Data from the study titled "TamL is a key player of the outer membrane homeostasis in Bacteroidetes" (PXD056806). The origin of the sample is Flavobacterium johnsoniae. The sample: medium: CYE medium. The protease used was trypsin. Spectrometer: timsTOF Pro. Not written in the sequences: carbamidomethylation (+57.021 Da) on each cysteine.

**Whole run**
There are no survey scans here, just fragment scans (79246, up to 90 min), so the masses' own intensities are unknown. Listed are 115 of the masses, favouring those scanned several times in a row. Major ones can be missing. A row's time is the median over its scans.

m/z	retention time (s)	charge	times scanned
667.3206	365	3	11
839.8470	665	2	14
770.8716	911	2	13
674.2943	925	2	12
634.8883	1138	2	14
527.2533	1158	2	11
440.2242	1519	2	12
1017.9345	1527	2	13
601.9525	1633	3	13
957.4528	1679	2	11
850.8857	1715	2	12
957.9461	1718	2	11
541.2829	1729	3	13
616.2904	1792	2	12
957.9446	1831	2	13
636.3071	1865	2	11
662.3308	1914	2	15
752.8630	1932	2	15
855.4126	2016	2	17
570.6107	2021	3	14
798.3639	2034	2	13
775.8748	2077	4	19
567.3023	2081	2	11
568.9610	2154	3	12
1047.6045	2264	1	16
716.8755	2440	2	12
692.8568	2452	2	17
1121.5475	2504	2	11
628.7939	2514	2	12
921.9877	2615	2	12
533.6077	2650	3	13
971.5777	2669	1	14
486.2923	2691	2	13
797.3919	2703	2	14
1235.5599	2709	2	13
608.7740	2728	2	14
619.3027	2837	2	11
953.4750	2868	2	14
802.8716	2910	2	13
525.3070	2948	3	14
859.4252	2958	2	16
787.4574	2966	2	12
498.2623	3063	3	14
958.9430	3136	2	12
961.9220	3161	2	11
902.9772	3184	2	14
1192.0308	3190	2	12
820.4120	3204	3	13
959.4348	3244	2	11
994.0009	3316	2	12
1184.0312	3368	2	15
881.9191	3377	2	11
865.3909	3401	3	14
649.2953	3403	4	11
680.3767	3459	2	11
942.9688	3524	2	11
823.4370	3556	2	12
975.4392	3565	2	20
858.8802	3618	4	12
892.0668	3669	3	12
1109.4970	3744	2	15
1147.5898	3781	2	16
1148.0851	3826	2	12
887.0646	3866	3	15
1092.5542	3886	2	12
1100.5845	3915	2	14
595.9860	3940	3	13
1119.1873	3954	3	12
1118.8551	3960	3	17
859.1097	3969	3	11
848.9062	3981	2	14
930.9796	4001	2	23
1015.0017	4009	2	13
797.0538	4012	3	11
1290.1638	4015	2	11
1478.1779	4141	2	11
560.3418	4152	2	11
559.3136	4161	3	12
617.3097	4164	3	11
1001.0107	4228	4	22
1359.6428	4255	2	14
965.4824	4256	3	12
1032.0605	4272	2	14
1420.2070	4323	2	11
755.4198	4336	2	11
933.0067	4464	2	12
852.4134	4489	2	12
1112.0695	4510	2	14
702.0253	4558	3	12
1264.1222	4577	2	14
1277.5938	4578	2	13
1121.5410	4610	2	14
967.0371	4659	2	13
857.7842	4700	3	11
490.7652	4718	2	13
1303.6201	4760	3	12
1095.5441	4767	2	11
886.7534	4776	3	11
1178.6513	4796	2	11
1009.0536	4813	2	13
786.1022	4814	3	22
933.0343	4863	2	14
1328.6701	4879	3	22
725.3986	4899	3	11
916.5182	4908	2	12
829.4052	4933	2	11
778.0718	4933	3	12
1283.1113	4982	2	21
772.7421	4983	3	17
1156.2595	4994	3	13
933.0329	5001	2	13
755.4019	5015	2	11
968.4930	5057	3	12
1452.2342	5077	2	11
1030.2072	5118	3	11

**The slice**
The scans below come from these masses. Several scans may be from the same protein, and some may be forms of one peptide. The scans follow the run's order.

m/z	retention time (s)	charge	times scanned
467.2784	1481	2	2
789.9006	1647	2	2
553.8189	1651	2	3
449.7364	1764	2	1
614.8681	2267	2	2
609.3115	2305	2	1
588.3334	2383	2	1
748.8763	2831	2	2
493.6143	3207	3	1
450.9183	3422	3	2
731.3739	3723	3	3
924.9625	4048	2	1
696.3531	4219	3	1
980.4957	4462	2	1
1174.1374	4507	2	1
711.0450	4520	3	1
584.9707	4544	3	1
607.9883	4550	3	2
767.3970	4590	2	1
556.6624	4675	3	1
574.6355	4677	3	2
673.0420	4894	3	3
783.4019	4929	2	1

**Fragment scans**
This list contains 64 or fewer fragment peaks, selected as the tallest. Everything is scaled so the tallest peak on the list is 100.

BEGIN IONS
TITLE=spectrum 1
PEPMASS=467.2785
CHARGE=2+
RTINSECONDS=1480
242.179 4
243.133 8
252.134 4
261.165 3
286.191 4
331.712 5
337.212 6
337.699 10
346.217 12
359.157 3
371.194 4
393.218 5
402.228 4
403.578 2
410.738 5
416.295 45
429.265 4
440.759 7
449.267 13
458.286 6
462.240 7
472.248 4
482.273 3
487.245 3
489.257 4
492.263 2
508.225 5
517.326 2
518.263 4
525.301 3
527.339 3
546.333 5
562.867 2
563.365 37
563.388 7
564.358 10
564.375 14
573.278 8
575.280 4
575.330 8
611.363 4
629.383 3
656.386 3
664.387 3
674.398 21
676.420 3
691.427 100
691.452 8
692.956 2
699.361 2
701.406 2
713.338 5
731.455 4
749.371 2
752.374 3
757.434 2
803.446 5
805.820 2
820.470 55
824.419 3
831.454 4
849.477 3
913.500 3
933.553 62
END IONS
Labelled peaks: 416.295 (y3 +LKR), 563.365 (y4 +F), 691.427 (y5 +Q), 346.217 (y5^2+), 820.470 (y6 +E), 410.738 (y6^2+), 243.133 (b2 +LE), 371.194 (b3 +Q), 518.263 (b4 +F), 286.191 (y2-17), 674.398 (y5-17), 803.446 (y6-17), 402.228 (y6-17^2+), 933.553 (p)
Candidate: LEQFLKR (confidence 0.98)
Protein: Threonine--tRNA ligase (thrS, A5FP01)

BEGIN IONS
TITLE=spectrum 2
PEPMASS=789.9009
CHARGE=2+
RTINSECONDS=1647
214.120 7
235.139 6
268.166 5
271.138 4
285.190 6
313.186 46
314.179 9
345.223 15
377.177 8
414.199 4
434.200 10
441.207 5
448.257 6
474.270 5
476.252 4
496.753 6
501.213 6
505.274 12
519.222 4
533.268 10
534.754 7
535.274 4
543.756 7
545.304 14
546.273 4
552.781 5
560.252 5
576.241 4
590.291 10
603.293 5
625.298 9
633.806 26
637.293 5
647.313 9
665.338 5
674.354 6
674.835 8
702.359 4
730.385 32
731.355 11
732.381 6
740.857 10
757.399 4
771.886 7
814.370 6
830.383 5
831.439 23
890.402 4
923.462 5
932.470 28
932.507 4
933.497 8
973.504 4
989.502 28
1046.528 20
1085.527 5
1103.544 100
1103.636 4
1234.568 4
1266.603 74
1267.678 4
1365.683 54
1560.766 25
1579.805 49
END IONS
Labelled peaks: 345.223 (y3 +AVR), 474.270 (y4 +E), 545.304 (y5 +A), 730.385 (y7 +GQ), 831.439 (y8 +T), 932.470 (y9 +T), 989.502 (y10 +G), 1046.528 (y11 +G), 1103.544 (y12 +G), 1266.603 (y13 +Y), 633.806 (y13^2+), 1365.683 (y14 +V), 214.120 (b2 +VN), 313.186 (b3 +V), 476.252 (b4 +Y), 533.268 (b5 +G), 590.291 (b6 +G), 647.313 (b7 +G), 1234.568 (b13), 1085.527 (y12-18), 543.756 (y12-17^2+), 625.298 (y13-17^2+), 674.835 (y14-17^2+), 731.355 (y15-18^2+), 285.190 (a3), 448.257 (a4), 505.274 (a5), 434.200 (NVYG internal)
Candidate: VNVYGGGTTGQAEAVR (confidence 0.99)
Protein: Small ribosomal subunit protein uS9 (rpsI, A0A1M6R974)

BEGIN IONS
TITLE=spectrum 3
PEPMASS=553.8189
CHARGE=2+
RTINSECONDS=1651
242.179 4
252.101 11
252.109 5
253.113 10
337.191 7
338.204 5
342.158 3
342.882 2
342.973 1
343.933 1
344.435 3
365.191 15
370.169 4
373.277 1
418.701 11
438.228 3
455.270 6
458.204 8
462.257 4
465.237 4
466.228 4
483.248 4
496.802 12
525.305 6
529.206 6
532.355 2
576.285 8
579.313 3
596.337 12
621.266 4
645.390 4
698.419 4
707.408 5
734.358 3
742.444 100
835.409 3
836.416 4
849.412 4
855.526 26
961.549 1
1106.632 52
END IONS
Labelled peaks: 373.277 (y3 +IIK), 645.390 (y6 +NTG), 742.444 (y7 +P), 855.526 (y8 +I), 496.802 (y9^2+ +H), 525.305 (y10^2+ +G), 252.109 (b3 +GGH), 365.191 (b4 +I), 576.285 (b6 +PN), 734.358 (b8 +TG), 1106.632 (p), 370.169 (PNTG internal), 596.337 (PNTGII internal)
Candidate: GGHIPNTGIIK (confidence 0.99)
Protein: Threonine--tRNA ligase (thrS, A5FP01)

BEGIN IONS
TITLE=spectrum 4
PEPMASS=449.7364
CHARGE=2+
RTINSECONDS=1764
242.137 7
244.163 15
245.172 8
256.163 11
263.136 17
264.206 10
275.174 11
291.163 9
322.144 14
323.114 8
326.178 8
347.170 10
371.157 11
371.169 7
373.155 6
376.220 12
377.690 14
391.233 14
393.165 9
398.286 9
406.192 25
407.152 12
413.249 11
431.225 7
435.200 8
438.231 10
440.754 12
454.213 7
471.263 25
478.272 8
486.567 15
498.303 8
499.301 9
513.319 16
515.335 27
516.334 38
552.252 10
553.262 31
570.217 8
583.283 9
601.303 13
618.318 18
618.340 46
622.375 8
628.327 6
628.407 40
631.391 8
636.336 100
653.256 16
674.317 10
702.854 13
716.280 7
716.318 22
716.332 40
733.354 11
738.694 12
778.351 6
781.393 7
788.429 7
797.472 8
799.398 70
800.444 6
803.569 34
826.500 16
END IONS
Labelled peaks: 244.163 (y2 +PK), 391.233 (y3 +F), 478.272 (y4 +S), 636.336 (y6 +GT), 799.398 (y7 +Y), 263.136 (b2 +VY), 618.318 (y6-18), 781.393 (y7-18)
Candidate: VYGTSFPK (confidence 0.99)
Protein: Threonine--tRNA ligase (thrS, A5FP01)

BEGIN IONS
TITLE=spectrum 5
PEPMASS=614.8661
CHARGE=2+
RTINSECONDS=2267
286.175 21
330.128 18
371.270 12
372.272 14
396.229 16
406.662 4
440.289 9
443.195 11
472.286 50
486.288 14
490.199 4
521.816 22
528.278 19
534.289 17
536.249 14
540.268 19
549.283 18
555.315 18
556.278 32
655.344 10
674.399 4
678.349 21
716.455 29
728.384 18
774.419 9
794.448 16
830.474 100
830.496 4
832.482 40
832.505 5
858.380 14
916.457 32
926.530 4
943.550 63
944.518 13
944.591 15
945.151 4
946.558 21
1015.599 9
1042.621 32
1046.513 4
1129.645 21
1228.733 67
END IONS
Labelled peaks: 830.474 (y7), 943.550 (y8 +I), 472.286 (y8^2+), 1042.621 (y9 +V), 521.816 (y9^2+), 1129.645 (y10 +S), 286.175 (b3 +VSV), 371.270 (y3-17), 926.530 (y8-17)
Candidate: VSVIDVNNIKK (confidence 0.90)
Protein: Ppx/GppA phosphatase family protein (SAMN05444388_10119, A0A1M5FMY7)

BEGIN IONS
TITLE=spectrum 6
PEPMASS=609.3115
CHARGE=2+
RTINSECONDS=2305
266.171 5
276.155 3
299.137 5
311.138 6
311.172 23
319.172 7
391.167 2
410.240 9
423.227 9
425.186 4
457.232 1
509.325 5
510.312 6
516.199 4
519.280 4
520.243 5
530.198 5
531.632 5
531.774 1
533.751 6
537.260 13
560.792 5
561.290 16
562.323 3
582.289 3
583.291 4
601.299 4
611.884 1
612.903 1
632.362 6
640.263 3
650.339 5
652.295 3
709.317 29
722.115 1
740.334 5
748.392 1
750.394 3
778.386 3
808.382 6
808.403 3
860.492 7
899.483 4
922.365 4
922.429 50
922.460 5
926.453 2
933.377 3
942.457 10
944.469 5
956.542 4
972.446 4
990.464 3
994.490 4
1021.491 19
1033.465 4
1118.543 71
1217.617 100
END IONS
Labelled peaks: 276.155 (y2 +EK), 423.227 (y3 +F), 537.260 (y4 +N), 652.295 (y5 +D), 709.317 (y6 +G), 808.382 (y7 +V), 922.429 (y8 +N), 1021.491 (y9 +V), 1118.543 (y10 +P), 410.240 (b4), 942.457 (b9), 520.243 (y4-17), 778.386 (b8-17), 1217.617 (p), 311.172 (PVN internal), 582.289 (PVNVGD internal)
Candidate: VPVNVGDNFEK (confidence 0.99)
Protein: DUF58 domain-containing protein (Fjoh_1349, A5FK90)

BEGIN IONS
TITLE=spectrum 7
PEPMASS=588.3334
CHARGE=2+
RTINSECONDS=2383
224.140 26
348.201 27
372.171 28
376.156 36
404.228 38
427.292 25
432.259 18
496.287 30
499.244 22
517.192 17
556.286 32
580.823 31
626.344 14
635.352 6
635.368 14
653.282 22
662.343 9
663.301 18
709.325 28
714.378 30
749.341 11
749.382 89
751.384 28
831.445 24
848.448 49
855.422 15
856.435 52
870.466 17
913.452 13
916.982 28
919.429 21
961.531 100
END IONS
Labelled peaks: 749.382 (y7), 848.448 (y8 +V), 961.531 (y9 +I), 427.292 (b4)
Candidate: TIIVDSTVTAR (confidence 0.90)
Protein: Phosphoribosylformylglycinamidine cyclo-ligase (SAMN05444388_105101, A0A1M5NRL6)

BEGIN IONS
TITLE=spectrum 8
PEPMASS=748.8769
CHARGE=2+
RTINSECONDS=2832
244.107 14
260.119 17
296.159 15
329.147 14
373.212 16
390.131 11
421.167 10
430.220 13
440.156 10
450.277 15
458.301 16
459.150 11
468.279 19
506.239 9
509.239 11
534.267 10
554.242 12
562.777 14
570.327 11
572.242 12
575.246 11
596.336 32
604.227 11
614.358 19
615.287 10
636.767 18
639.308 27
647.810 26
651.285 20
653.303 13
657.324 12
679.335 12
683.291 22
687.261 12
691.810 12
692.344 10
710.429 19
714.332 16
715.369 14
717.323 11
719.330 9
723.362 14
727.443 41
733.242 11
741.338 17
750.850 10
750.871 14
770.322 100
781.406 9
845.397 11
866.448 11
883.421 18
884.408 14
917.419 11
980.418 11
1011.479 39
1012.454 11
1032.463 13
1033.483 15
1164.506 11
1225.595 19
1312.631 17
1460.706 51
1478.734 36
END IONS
Labelled peaks: 554.242 (y4), 683.291 (y5 +E), 770.322 (y6 +S), 883.421 (y7 +I), 1011.479 (y8 +Q), 506.239 (y8^2+), 562.777 (y9^2+ +L), 1225.595 (y10 +T), 1312.631 (y11 +S), 692.344 (y12^2+ +A), 373.212 (b4), 614.358 (b6 +LQ), 727.443 (b7 +I), 647.810 (y11-18^2+), 468.279 (b5-18), 596.336 (b6-18)
Candidate: IASTLQISEDEYK (confidence 0.99)
Protein: Tellurite resistance protein TerB (SAMN05444388_11152, A0A1M5TAX4)

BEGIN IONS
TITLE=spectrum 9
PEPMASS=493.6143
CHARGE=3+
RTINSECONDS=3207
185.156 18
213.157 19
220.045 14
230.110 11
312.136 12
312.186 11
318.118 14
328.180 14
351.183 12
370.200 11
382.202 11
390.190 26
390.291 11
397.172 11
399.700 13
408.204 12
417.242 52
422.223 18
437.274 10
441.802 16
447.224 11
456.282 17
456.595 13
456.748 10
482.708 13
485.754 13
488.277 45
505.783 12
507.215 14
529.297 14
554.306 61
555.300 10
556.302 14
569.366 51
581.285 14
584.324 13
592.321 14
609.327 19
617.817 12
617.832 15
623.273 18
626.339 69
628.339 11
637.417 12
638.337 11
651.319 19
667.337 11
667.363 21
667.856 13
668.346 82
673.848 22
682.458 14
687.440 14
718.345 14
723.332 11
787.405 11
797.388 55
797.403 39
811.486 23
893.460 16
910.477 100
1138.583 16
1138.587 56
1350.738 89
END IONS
Labelled peaks: 417.242 (y3 +EIR), 554.306 (y4 +H), 668.346 (y5 +N), 797.388 (y6 +E), 910.477 (y7 +L), 1138.587 (y9 +DL), 626.339 (y10^2+ +L), 1350.738 (y11 +V), 456.282 (b4), 569.366 (b5 +L), 682.458 (b6 +L), 811.486 (b7 +E), 651.319 (y5-17), 390.190 (y6-18^2+), 893.460 (y7-17), 447.224 (y7-17^2+), 617.832 (y10-17^2+), 667.363 (y11-17^2+)
Candidate: KVLDLLENHEIR (confidence 0.99)
Protein: Threonine--tRNA ligase (thrS, A5FP01)

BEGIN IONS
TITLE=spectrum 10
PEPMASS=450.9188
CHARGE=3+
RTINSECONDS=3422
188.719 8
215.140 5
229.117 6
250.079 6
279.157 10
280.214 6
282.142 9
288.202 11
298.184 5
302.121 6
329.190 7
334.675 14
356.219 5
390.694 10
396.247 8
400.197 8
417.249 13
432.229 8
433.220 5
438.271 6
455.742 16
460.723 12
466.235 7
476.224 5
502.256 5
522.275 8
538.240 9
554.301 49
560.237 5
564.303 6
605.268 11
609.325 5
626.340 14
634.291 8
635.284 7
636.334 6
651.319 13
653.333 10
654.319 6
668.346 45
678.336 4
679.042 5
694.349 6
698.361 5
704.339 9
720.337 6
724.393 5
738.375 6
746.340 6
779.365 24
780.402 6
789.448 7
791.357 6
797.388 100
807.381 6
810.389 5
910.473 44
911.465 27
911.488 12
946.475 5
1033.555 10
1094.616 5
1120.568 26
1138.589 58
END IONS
Relative to scan 9, the neutral mass is about 128.09 Da lighter. Shared peaks include that scan's y3, y4, y5, y6, y7, y9 and y10^2+.
Labelled peaks: 288.202 (y2 +IR), 417.249 (y3 +E), 554.301 (y4 +H), 668.346 (y5 +N), 334.675 (y5^2+), 797.388 (y6 +E), 910.473 (y7 +L), 455.742 (y7^2+), 1138.589 (y9 +DL), 626.340 (y10^2+ +L), 651.319 (y5-17), 779.365 (y6-18), 1120.568 (y9-18), 780.402 (b7-17), 229.117 (LD internal), 356.219 (LLE internal)
Candidate: VLDLLENHEIR (confidence 0.99)
Protein: Threonine--tRNA ligase (thrS, A5FP01)

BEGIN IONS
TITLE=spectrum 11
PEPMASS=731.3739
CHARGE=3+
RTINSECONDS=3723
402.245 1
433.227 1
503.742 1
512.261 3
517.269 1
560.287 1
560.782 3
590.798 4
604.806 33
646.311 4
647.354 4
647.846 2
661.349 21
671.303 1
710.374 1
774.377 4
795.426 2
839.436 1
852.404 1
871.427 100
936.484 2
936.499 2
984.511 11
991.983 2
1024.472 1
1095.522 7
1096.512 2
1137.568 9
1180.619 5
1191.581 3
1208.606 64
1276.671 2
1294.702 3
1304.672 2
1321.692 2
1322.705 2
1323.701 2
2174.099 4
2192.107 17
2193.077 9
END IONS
Labelled peaks: 402.245 (y3 +INR), 517.269 (y4 +D), 646.311 (y5 +E), 774.377 (y6 +Q), 871.427 (y7 +P), 984.511 (y8 +L), 433.227 (b8^2+), 936.499 (b9 +A), 512.261 (b10^2+ +S), 1137.568 (b11 +N), 1208.606 (b12 +A), 604.806 (b12^2+), 1321.692 (b13 +L), 661.349 (b13^2+), 560.287 (b11-18^2+), 1191.581 (b12-17), 1304.672 (b13-17), 2192.107 (p), 1322.705 (b13 13C), 1323.701 (b13 13C2)
Candidate: IPFADHIAASNALPQEDINR (confidence 0.99)
Protein: Ppx/GppA phosphatase family protein (SAMN05444388_10119, A0A1M5FMY7)

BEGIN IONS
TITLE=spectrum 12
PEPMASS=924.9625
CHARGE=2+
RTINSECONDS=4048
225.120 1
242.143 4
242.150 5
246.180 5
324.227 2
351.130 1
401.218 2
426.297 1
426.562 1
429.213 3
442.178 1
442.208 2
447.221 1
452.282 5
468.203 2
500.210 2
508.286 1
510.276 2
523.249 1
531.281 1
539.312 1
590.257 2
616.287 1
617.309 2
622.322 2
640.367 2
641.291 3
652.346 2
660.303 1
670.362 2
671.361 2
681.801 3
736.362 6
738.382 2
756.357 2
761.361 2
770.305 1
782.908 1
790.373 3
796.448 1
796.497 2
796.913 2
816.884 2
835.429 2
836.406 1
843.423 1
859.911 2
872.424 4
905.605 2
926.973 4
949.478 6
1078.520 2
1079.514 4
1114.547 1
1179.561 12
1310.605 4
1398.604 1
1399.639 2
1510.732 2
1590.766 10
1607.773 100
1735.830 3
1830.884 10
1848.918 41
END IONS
Labelled peaks: 246.180 (y2 +VK), 508.286 (y4 +FD), 622.322 (y5 +N), 736.362 (y6 +N), 835.429 (y7 +V), 949.478 (y8 +N), 1078.520 (y9 +E), 1179.561 (y10 +T), 1310.605 (y11 +M), 1510.732 (y13 +LS), 1607.773 (y14 +P), 1735.830 (y15 +Q), 242.150 (b2 +LQ), 452.282 (b4 +PL), 539.312 (b5 +S), 670.362 (b6 +M), 1590.766 (y14-17), 859.911 (y15-17^2+), 225.120 (b2-17), 652.346 (b6-18), 1848.918 (p)
Candidate: LQPLSMTENVNNFDVK (confidence 0.99)
Protein: Small ribosomal subunit protein uS9 (rpsI, A0A1M6R974)

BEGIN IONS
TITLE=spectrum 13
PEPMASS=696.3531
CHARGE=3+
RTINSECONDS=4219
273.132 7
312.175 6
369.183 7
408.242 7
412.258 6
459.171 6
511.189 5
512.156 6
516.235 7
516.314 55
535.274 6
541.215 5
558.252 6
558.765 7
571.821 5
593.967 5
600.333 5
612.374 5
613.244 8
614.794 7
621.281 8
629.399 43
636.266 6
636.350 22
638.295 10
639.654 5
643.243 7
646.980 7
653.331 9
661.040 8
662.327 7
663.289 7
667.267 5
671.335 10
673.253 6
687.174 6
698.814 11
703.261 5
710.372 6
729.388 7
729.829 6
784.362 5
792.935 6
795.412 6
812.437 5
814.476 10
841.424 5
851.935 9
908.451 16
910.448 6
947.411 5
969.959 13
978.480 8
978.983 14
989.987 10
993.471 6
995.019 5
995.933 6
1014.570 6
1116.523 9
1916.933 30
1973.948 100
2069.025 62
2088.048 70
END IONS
Labelled peaks: 516.314 (y5), 629.399 (y6 +I), 814.476 (y8 +NA), 1014.570 (y10 +AE), 571.821 (y11^2+ +K), 636.350 (y12^2+ +E), 729.388 (y13^2+ +W), 908.451 (y16^2+ +DEN), 1916.933 (y17 +T), 639.654 (y17^3+), 1973.948 (y18 +G), 516.235 (b5), 729.829 (b13^2+), 612.374 (y6-17), 978.480 (y18-18^2+), 978.983 (y18-17^2+), 369.183 (b4-18), 613.244 (b6-17), 412.258 (NAII internal)
Candidate: IGTDENWEKAENAIINAAK (confidence 0.99)
Protein: Threonine--tRNA ligase (thrS, A5FP01)

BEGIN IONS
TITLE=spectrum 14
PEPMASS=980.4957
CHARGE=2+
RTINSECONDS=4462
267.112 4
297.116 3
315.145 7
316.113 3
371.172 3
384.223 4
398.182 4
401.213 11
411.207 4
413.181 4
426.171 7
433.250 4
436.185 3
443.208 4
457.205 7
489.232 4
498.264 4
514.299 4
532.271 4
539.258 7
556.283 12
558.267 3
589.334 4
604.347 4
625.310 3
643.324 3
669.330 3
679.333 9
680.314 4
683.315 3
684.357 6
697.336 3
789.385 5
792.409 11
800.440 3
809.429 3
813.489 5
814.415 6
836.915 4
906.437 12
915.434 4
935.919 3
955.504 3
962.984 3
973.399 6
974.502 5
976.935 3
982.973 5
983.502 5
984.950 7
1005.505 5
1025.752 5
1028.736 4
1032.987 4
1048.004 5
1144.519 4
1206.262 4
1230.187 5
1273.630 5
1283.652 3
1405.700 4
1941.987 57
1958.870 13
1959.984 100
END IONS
Labelled peaks: 401.213 (y3 +PER), 514.299 (y4 +L), 906.437 (y7 +DYN), 1005.505 (y8 +V), 315.145 (b2 +QW), 443.208 (b3 +Q), 556.283 (b4 +L), 955.504 (b8), 558.267 (y9-18^2+), 814.415 (y14-18^2+), 426.171 (b3-17), 539.258 (b4-17), 697.336 (b6-17), 809.429 (b7-18)
Candidate: QWQLGTIQVDYNLPER (confidence 0.90)
Protein: Threonine--tRNA ligase (thrS, A5FP01)

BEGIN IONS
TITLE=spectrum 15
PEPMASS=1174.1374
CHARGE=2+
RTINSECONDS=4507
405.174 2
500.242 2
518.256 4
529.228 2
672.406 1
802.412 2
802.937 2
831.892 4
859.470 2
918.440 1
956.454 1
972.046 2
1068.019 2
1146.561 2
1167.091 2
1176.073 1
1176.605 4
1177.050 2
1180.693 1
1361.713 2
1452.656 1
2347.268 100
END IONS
Labelled peaks: 672.406 (y6), 802.412 (y14^2+), 972.046 (y17^2+ +III), 405.174 (b4), 518.256 (b5 +I), 1361.713 (b12), 500.242 (b5-18)
Candidate: AFADIIIPNDKYNTVAIDVVR (confidence 0.90)
Protein: Uridine kinase (SAMN05444388_102649, A0A1M5JQT4)

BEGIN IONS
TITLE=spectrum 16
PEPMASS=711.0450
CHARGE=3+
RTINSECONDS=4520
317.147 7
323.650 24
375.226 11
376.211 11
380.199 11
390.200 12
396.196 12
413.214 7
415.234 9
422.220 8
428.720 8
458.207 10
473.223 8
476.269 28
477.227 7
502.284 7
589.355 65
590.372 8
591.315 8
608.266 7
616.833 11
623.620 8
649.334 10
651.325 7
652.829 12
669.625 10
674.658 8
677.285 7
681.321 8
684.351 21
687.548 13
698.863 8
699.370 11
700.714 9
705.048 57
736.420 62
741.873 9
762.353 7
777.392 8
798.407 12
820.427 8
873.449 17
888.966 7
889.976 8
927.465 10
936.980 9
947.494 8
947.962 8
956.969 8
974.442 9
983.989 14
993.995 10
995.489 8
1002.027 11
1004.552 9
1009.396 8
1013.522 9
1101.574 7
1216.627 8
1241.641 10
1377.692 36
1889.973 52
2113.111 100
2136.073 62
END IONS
Labelled peaks: 375.226 (y3 +DIK), 476.269 (y4 +T), 589.355 (y5 +L), 736.420 (y6 +F), 1013.522 (y8 +NY), 1241.641 (y10 +LD), 1889.973 (y16), 1002.027 (y17^2+ +I), 413.214 (b4), 777.392 (b7 +NHL), 502.284 (b9^2+ +IL), 936.980 (y16-17^2+), 380.199 (b7-18^2+), 873.449 (b8-17), 1101.574 (b10-17), 1377.692 (b12-18), 927.465 (b16-18^2+), 983.989 (b17-18^2+), 705.048 (p-18^3+)
Candidate: QINGNHLILDNYFLTDIK (confidence 0.99)
Protein: Phage shock protein C (PspC) family protein (SAMN05444388_103178, A0A1M5KR65)

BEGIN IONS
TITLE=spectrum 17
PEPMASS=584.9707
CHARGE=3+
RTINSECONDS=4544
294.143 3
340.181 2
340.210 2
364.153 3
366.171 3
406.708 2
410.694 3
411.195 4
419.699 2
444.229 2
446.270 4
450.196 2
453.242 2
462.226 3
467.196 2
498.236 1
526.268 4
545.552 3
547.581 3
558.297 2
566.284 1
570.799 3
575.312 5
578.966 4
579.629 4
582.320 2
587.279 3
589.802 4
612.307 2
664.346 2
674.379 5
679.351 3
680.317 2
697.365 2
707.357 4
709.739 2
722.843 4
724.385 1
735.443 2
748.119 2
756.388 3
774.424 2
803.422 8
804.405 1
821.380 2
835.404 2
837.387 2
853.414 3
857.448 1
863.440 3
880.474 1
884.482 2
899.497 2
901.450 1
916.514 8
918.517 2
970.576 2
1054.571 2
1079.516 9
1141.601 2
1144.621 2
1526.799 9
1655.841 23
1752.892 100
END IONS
Labelled peaks: 462.226 (y4), 575.312 (y5 +L), 674.379 (y6 +V), 803.422 (y7 +E), 916.514 (y8 +L), 570.799 (y10^2+ +SH), 707.357 (y12^2+ +SW), 1526.799 (y13 +L), 1655.841 (y14 +E), 340.181 (b3 +PEL), 837.387 (b7), 1079.516 (b9 +LE), 589.802 (b10^2+ +V), 444.229 (y4-18), 558.297 (y5-17), 899.497 (y8-17), 578.966 (p-18^3+), 1752.892 (p)
Candidate: PELSWSHLEVLEASR (confidence 0.98)
Protein: Polyketide cyclase / dehydrase and lipid transport (SAMN05444388_102329, A0A1M5J055)

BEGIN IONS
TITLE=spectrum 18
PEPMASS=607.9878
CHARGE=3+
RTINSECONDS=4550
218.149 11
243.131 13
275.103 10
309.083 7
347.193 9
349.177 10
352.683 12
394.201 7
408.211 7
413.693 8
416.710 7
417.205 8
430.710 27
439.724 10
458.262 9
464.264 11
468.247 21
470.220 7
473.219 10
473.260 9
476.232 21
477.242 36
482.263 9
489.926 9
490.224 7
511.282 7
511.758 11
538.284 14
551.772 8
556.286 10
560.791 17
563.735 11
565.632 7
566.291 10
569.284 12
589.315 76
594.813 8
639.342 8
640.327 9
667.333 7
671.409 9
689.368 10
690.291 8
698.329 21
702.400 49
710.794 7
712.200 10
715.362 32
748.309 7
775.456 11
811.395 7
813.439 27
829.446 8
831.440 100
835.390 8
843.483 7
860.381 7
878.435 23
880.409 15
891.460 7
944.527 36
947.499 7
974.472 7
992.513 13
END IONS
Labelled peaks: 218.149 (y2 +AK), 347.193 (y3 +E), 476.232 (y4 +E), 589.315 (y5 +L), 702.400 (y6 +L), 831.440 (y7 +E), 944.527 (y8 +L), 715.362 (b6), 878.435 (b7 +Y), 439.724 (b7^2+), 560.791 (b9^2+ +LE), 813.439 (y7-18), 464.264 (y8-17^2+), 468.247 (b4-17), 569.284 (b5-17), 698.329 (b6-17), 349.177 (b6-18^2+), 430.710 (b7-18^2+), 974.472 (b8-17), 551.772 (b9-18^2+), 243.131 (LE internal), 458.262 (KDLT internal)
Candidate: QKDLTEYLELLEEAK (confidence 0.99)
Protein: Threonine--tRNA ligase (thrS, A5FP01)

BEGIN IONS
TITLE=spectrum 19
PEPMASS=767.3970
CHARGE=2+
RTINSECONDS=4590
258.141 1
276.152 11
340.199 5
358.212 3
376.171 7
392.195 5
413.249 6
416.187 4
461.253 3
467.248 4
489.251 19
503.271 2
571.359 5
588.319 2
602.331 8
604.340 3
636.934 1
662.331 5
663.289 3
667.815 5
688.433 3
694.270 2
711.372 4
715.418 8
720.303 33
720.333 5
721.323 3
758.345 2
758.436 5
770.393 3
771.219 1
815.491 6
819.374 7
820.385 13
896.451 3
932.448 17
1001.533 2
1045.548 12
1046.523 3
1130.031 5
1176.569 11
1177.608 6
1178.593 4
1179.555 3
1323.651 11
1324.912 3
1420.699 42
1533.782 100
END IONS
Labelled peaks: 276.152 (y2 +EK), 663.289 (y5 +EEE), 720.303 (y6 +G), 819.374 (y7 +V), 932.448 (y8 +I), 1045.548 (y9 +L), 1176.569 (y10 +M), 1323.651 (y11 +F), 662.331 (y11^2+), 1420.699 (y12 +P), 358.212 (b3 +IPF), 489.251 (b4 +M), 602.331 (b5 +L), 715.418 (b6 +I), 258.141 (y2-18), 340.199 (b3-18), 1533.782 (p), 376.171 (PFM internal)
Candidate: IPFMLIVGEEEEK (confidence 0.99)
Protein: Threonine--tRNA ligase (thrS, A5FP01)

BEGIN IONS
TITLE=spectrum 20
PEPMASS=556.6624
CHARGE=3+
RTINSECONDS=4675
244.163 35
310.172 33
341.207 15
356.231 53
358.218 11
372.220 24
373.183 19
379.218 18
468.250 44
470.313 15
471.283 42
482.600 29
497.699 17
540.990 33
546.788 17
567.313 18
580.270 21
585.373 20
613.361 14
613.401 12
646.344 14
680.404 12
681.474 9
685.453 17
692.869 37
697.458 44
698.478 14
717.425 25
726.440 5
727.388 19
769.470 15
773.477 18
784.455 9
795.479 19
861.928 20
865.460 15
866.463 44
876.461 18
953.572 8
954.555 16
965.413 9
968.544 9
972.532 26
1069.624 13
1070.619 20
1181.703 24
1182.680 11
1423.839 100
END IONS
Labelled peaks: 244.163 (y2 +PK), 372.220 (y3 +Q), 471.283 (y4 +V), 697.458 (y6 +LL), 1423.839 (y12), 358.218 (b3 +MLL)
Candidate: MLLNKLEELLVQPK (confidence 0.90)
Protein: DUF58 domain-containing protein (Fjoh_1349, A5FK90)

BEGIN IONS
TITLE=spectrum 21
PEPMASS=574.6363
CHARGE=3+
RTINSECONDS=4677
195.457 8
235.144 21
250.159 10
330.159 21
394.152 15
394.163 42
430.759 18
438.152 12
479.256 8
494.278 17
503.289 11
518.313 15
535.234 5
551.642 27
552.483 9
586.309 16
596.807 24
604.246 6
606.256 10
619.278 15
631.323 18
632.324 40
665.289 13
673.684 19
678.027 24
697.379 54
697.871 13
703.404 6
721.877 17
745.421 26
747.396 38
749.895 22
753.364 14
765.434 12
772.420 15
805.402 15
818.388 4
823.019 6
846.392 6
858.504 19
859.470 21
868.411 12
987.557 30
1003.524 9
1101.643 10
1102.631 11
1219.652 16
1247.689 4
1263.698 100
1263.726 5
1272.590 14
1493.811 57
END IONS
Labelled peaks: 503.289 (y4), 632.324 (y5 +E), 745.421 (y6 +L), 858.504 (y7 +L), 987.557 (y8 +E), 494.278 (y8^2+), 1263.698 (y10 +YL), 1493.811 (y12 +TE), 747.396 (y12^2+), 330.159 (b3 +DLT), 846.392 (b7-18), 394.163 (TEY internal)
Candidate: DLTEYLELLEEAKR (confidence 0.99)
Protein: Threonine--tRNA ligase (thrS, A5FP01)

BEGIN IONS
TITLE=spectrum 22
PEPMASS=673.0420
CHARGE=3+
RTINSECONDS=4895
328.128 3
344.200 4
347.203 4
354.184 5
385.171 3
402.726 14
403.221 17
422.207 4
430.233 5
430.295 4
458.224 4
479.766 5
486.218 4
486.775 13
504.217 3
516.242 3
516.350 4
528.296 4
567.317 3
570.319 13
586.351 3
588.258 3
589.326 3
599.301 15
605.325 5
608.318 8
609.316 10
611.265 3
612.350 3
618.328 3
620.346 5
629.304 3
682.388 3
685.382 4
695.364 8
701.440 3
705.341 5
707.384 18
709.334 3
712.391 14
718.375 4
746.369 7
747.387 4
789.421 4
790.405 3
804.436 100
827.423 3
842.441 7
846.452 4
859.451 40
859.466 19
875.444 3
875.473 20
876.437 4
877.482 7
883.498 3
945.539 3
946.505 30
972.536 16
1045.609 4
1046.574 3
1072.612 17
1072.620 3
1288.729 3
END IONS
Labelled peaks: 608.318 (y5), 707.384 (y6 +V), 804.436 (y7 +P), 402.726 (y7^2+), 875.473 (y8 +A), 946.505 (y9 +A), 599.301 (b5), 712.391 (b6 +I), 859.451 (b7 +F), 972.536 (b8 +I), 1288.729 (y12-17), 695.364 (b6-17), 842.441 (b7-17), 486.218 (LEEN internal)
Candidate: ILEENIFIVAAPVFQSAR (confidence 0.99)
Protein: Ppx/GppA phosphatase family protein (SAMN05444388_10119, A0A1M5FMY7)

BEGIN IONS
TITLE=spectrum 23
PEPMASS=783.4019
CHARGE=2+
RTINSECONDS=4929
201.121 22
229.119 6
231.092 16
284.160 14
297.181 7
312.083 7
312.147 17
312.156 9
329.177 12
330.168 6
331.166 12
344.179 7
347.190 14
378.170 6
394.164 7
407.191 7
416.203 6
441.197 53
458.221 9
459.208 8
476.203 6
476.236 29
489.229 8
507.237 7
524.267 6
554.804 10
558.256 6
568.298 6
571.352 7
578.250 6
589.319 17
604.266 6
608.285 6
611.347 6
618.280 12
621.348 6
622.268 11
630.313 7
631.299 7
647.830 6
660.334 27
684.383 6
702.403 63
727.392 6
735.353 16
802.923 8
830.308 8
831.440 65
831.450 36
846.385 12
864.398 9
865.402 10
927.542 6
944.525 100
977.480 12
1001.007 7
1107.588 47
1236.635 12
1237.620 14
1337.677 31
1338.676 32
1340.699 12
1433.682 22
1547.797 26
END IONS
Relative to scan 21, this peptide measures about 156.10 Da lighter. The peaks in common include scan 21's b3. Shifted by that mass: that scan's y4 to 347.190 (y3 here), y5 to 476.236 (y4 here), y6 to 589.319 (y5 here), y7 to 702.403 (y6 here), y8 to 831.450 (y7 here).
Labelled peaks: 347.190 (y3 +EAK), 476.236 (y4 +E), 589.319 (y5 +L), 702.403 (y6 +L), 831.450 (y7 +E), 944.525 (y8 +L), 1107.588 (y9 +Y), 1236.635 (y10 +E), 1337.677 (y11 +T), 229.119 (b2 +DL), 330.168 (b3 +T), 459.208 (b4 +E), 622.268 (b5 +Y), 735.353 (b6 +L), 864.398 (b7 +E), 977.480 (b8 +L), 329.177 (y3-18), 458.221 (y4-18), 684.383 (y6-18), 660.334 (y11-18^2+), 312.156 (b3-18), 441.197 (b4-18), 604.266 (b5-18), 846.385 (b7-18), 201.121 (a2), 344.179 (LTE internal), 394.164 (TEY internal), 1338.676 (y11 13C)
Candidate: DLTEYLELLEEAK (confidence 0.99)
Protein: Threonine--tRNA ligase (thrS, A5FP01)

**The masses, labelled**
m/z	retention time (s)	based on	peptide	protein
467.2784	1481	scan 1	LEQFLKR	thrS
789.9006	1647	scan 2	VNVYGGGTTGQAEAVR	rpsI
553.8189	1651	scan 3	GGHIPNTGIIK	thrS
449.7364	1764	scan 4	VYGTSFPK	thrS
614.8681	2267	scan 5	VSVIDVNNIKK	Ppx/GppA phosphatase family protein (A0A1M5FMY7)
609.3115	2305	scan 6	VPVNVGDNFEK	DUF58 domain-containing protein (A5FK90)
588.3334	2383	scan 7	TIIVDSTVTAR	Phosphoribosylformylglycinamidine cyclo-ligase (A0A1M5NRL6)
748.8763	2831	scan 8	IASTLQISEDEYK	Tellurite resistance protein TerB (A0A1M5TAX4)
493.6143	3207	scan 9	KVLDLLENHEIR	thrS
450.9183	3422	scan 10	VLDLLENHEIR	thrS
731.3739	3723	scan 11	IPFADHIAASNALPQEDINR	Ppx/GppA phosphatase family protein (A0A1M5FMY7)
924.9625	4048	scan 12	LQPLSMTENVNNFDVK	rpsI
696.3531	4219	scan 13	IGTDENWEKAENAIINAAK	thrS
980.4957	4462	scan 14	QWQLGTIQVDYNLPER	thrS
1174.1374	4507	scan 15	AFADIIIPNDKYNTVAIDVVR	Uridine kinase (A0A1M5JQT4)
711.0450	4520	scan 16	QINGNHLILDNYFLTDIK	Phage shock protein C (PspC) family protein (A0A1M5KR65)
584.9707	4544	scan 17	PELSWSHLEVLEASR	Polyketide cyclase / dehydrase and lipid transport (A0A1M5J055)
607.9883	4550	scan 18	QKDLTEYLELLEEAK	thrS
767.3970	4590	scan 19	IPFMLIVGEEEEK	thrS
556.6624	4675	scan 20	MLLNKLEELLVQPK	DUF58 domain-containing protein (A5FK90)
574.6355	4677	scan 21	DLTEYLELLEEAKR	thrS
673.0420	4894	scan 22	ILEENIFIVAAPVFQSAR	Ppx/GppA phosphatase family protein (A0A1M5FMY7)
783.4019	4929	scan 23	DLTEYLELLEEAK	thrS

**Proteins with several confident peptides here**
- Scans 1, 3, 4, 9, 10, 13, 14, 18, 19, 21 and 23: 11 peptides of Threonine--tRNA ligase (thrS, A5FP01). These scans cover residues 181-191, 215-238, 275-281, 433-451, 482-497, 562-573 and 595-607 of its 648 residues.
- Scans 2 and 12: 2 peptides of Small ribosomal subunit protein uS9 (rpsI, A0A1M6R974). These scans cover residues 47-78 of its 128 residues.
- Scans 5, 11 and 22: 3 peptides of Ppx/GppA phosphatase family protein (SAMN05444388_10119, A0A1M5FMY7). These scans cover residues 42-52, 65-84 and 102-119 of its 364 residues.
- Scans 6 and 20: 2 peptides of DUF58 domain-containing protein (Fjoh_1349, A5FK90). These scans cover residues 153-166 and 285-295 of its 308 residues.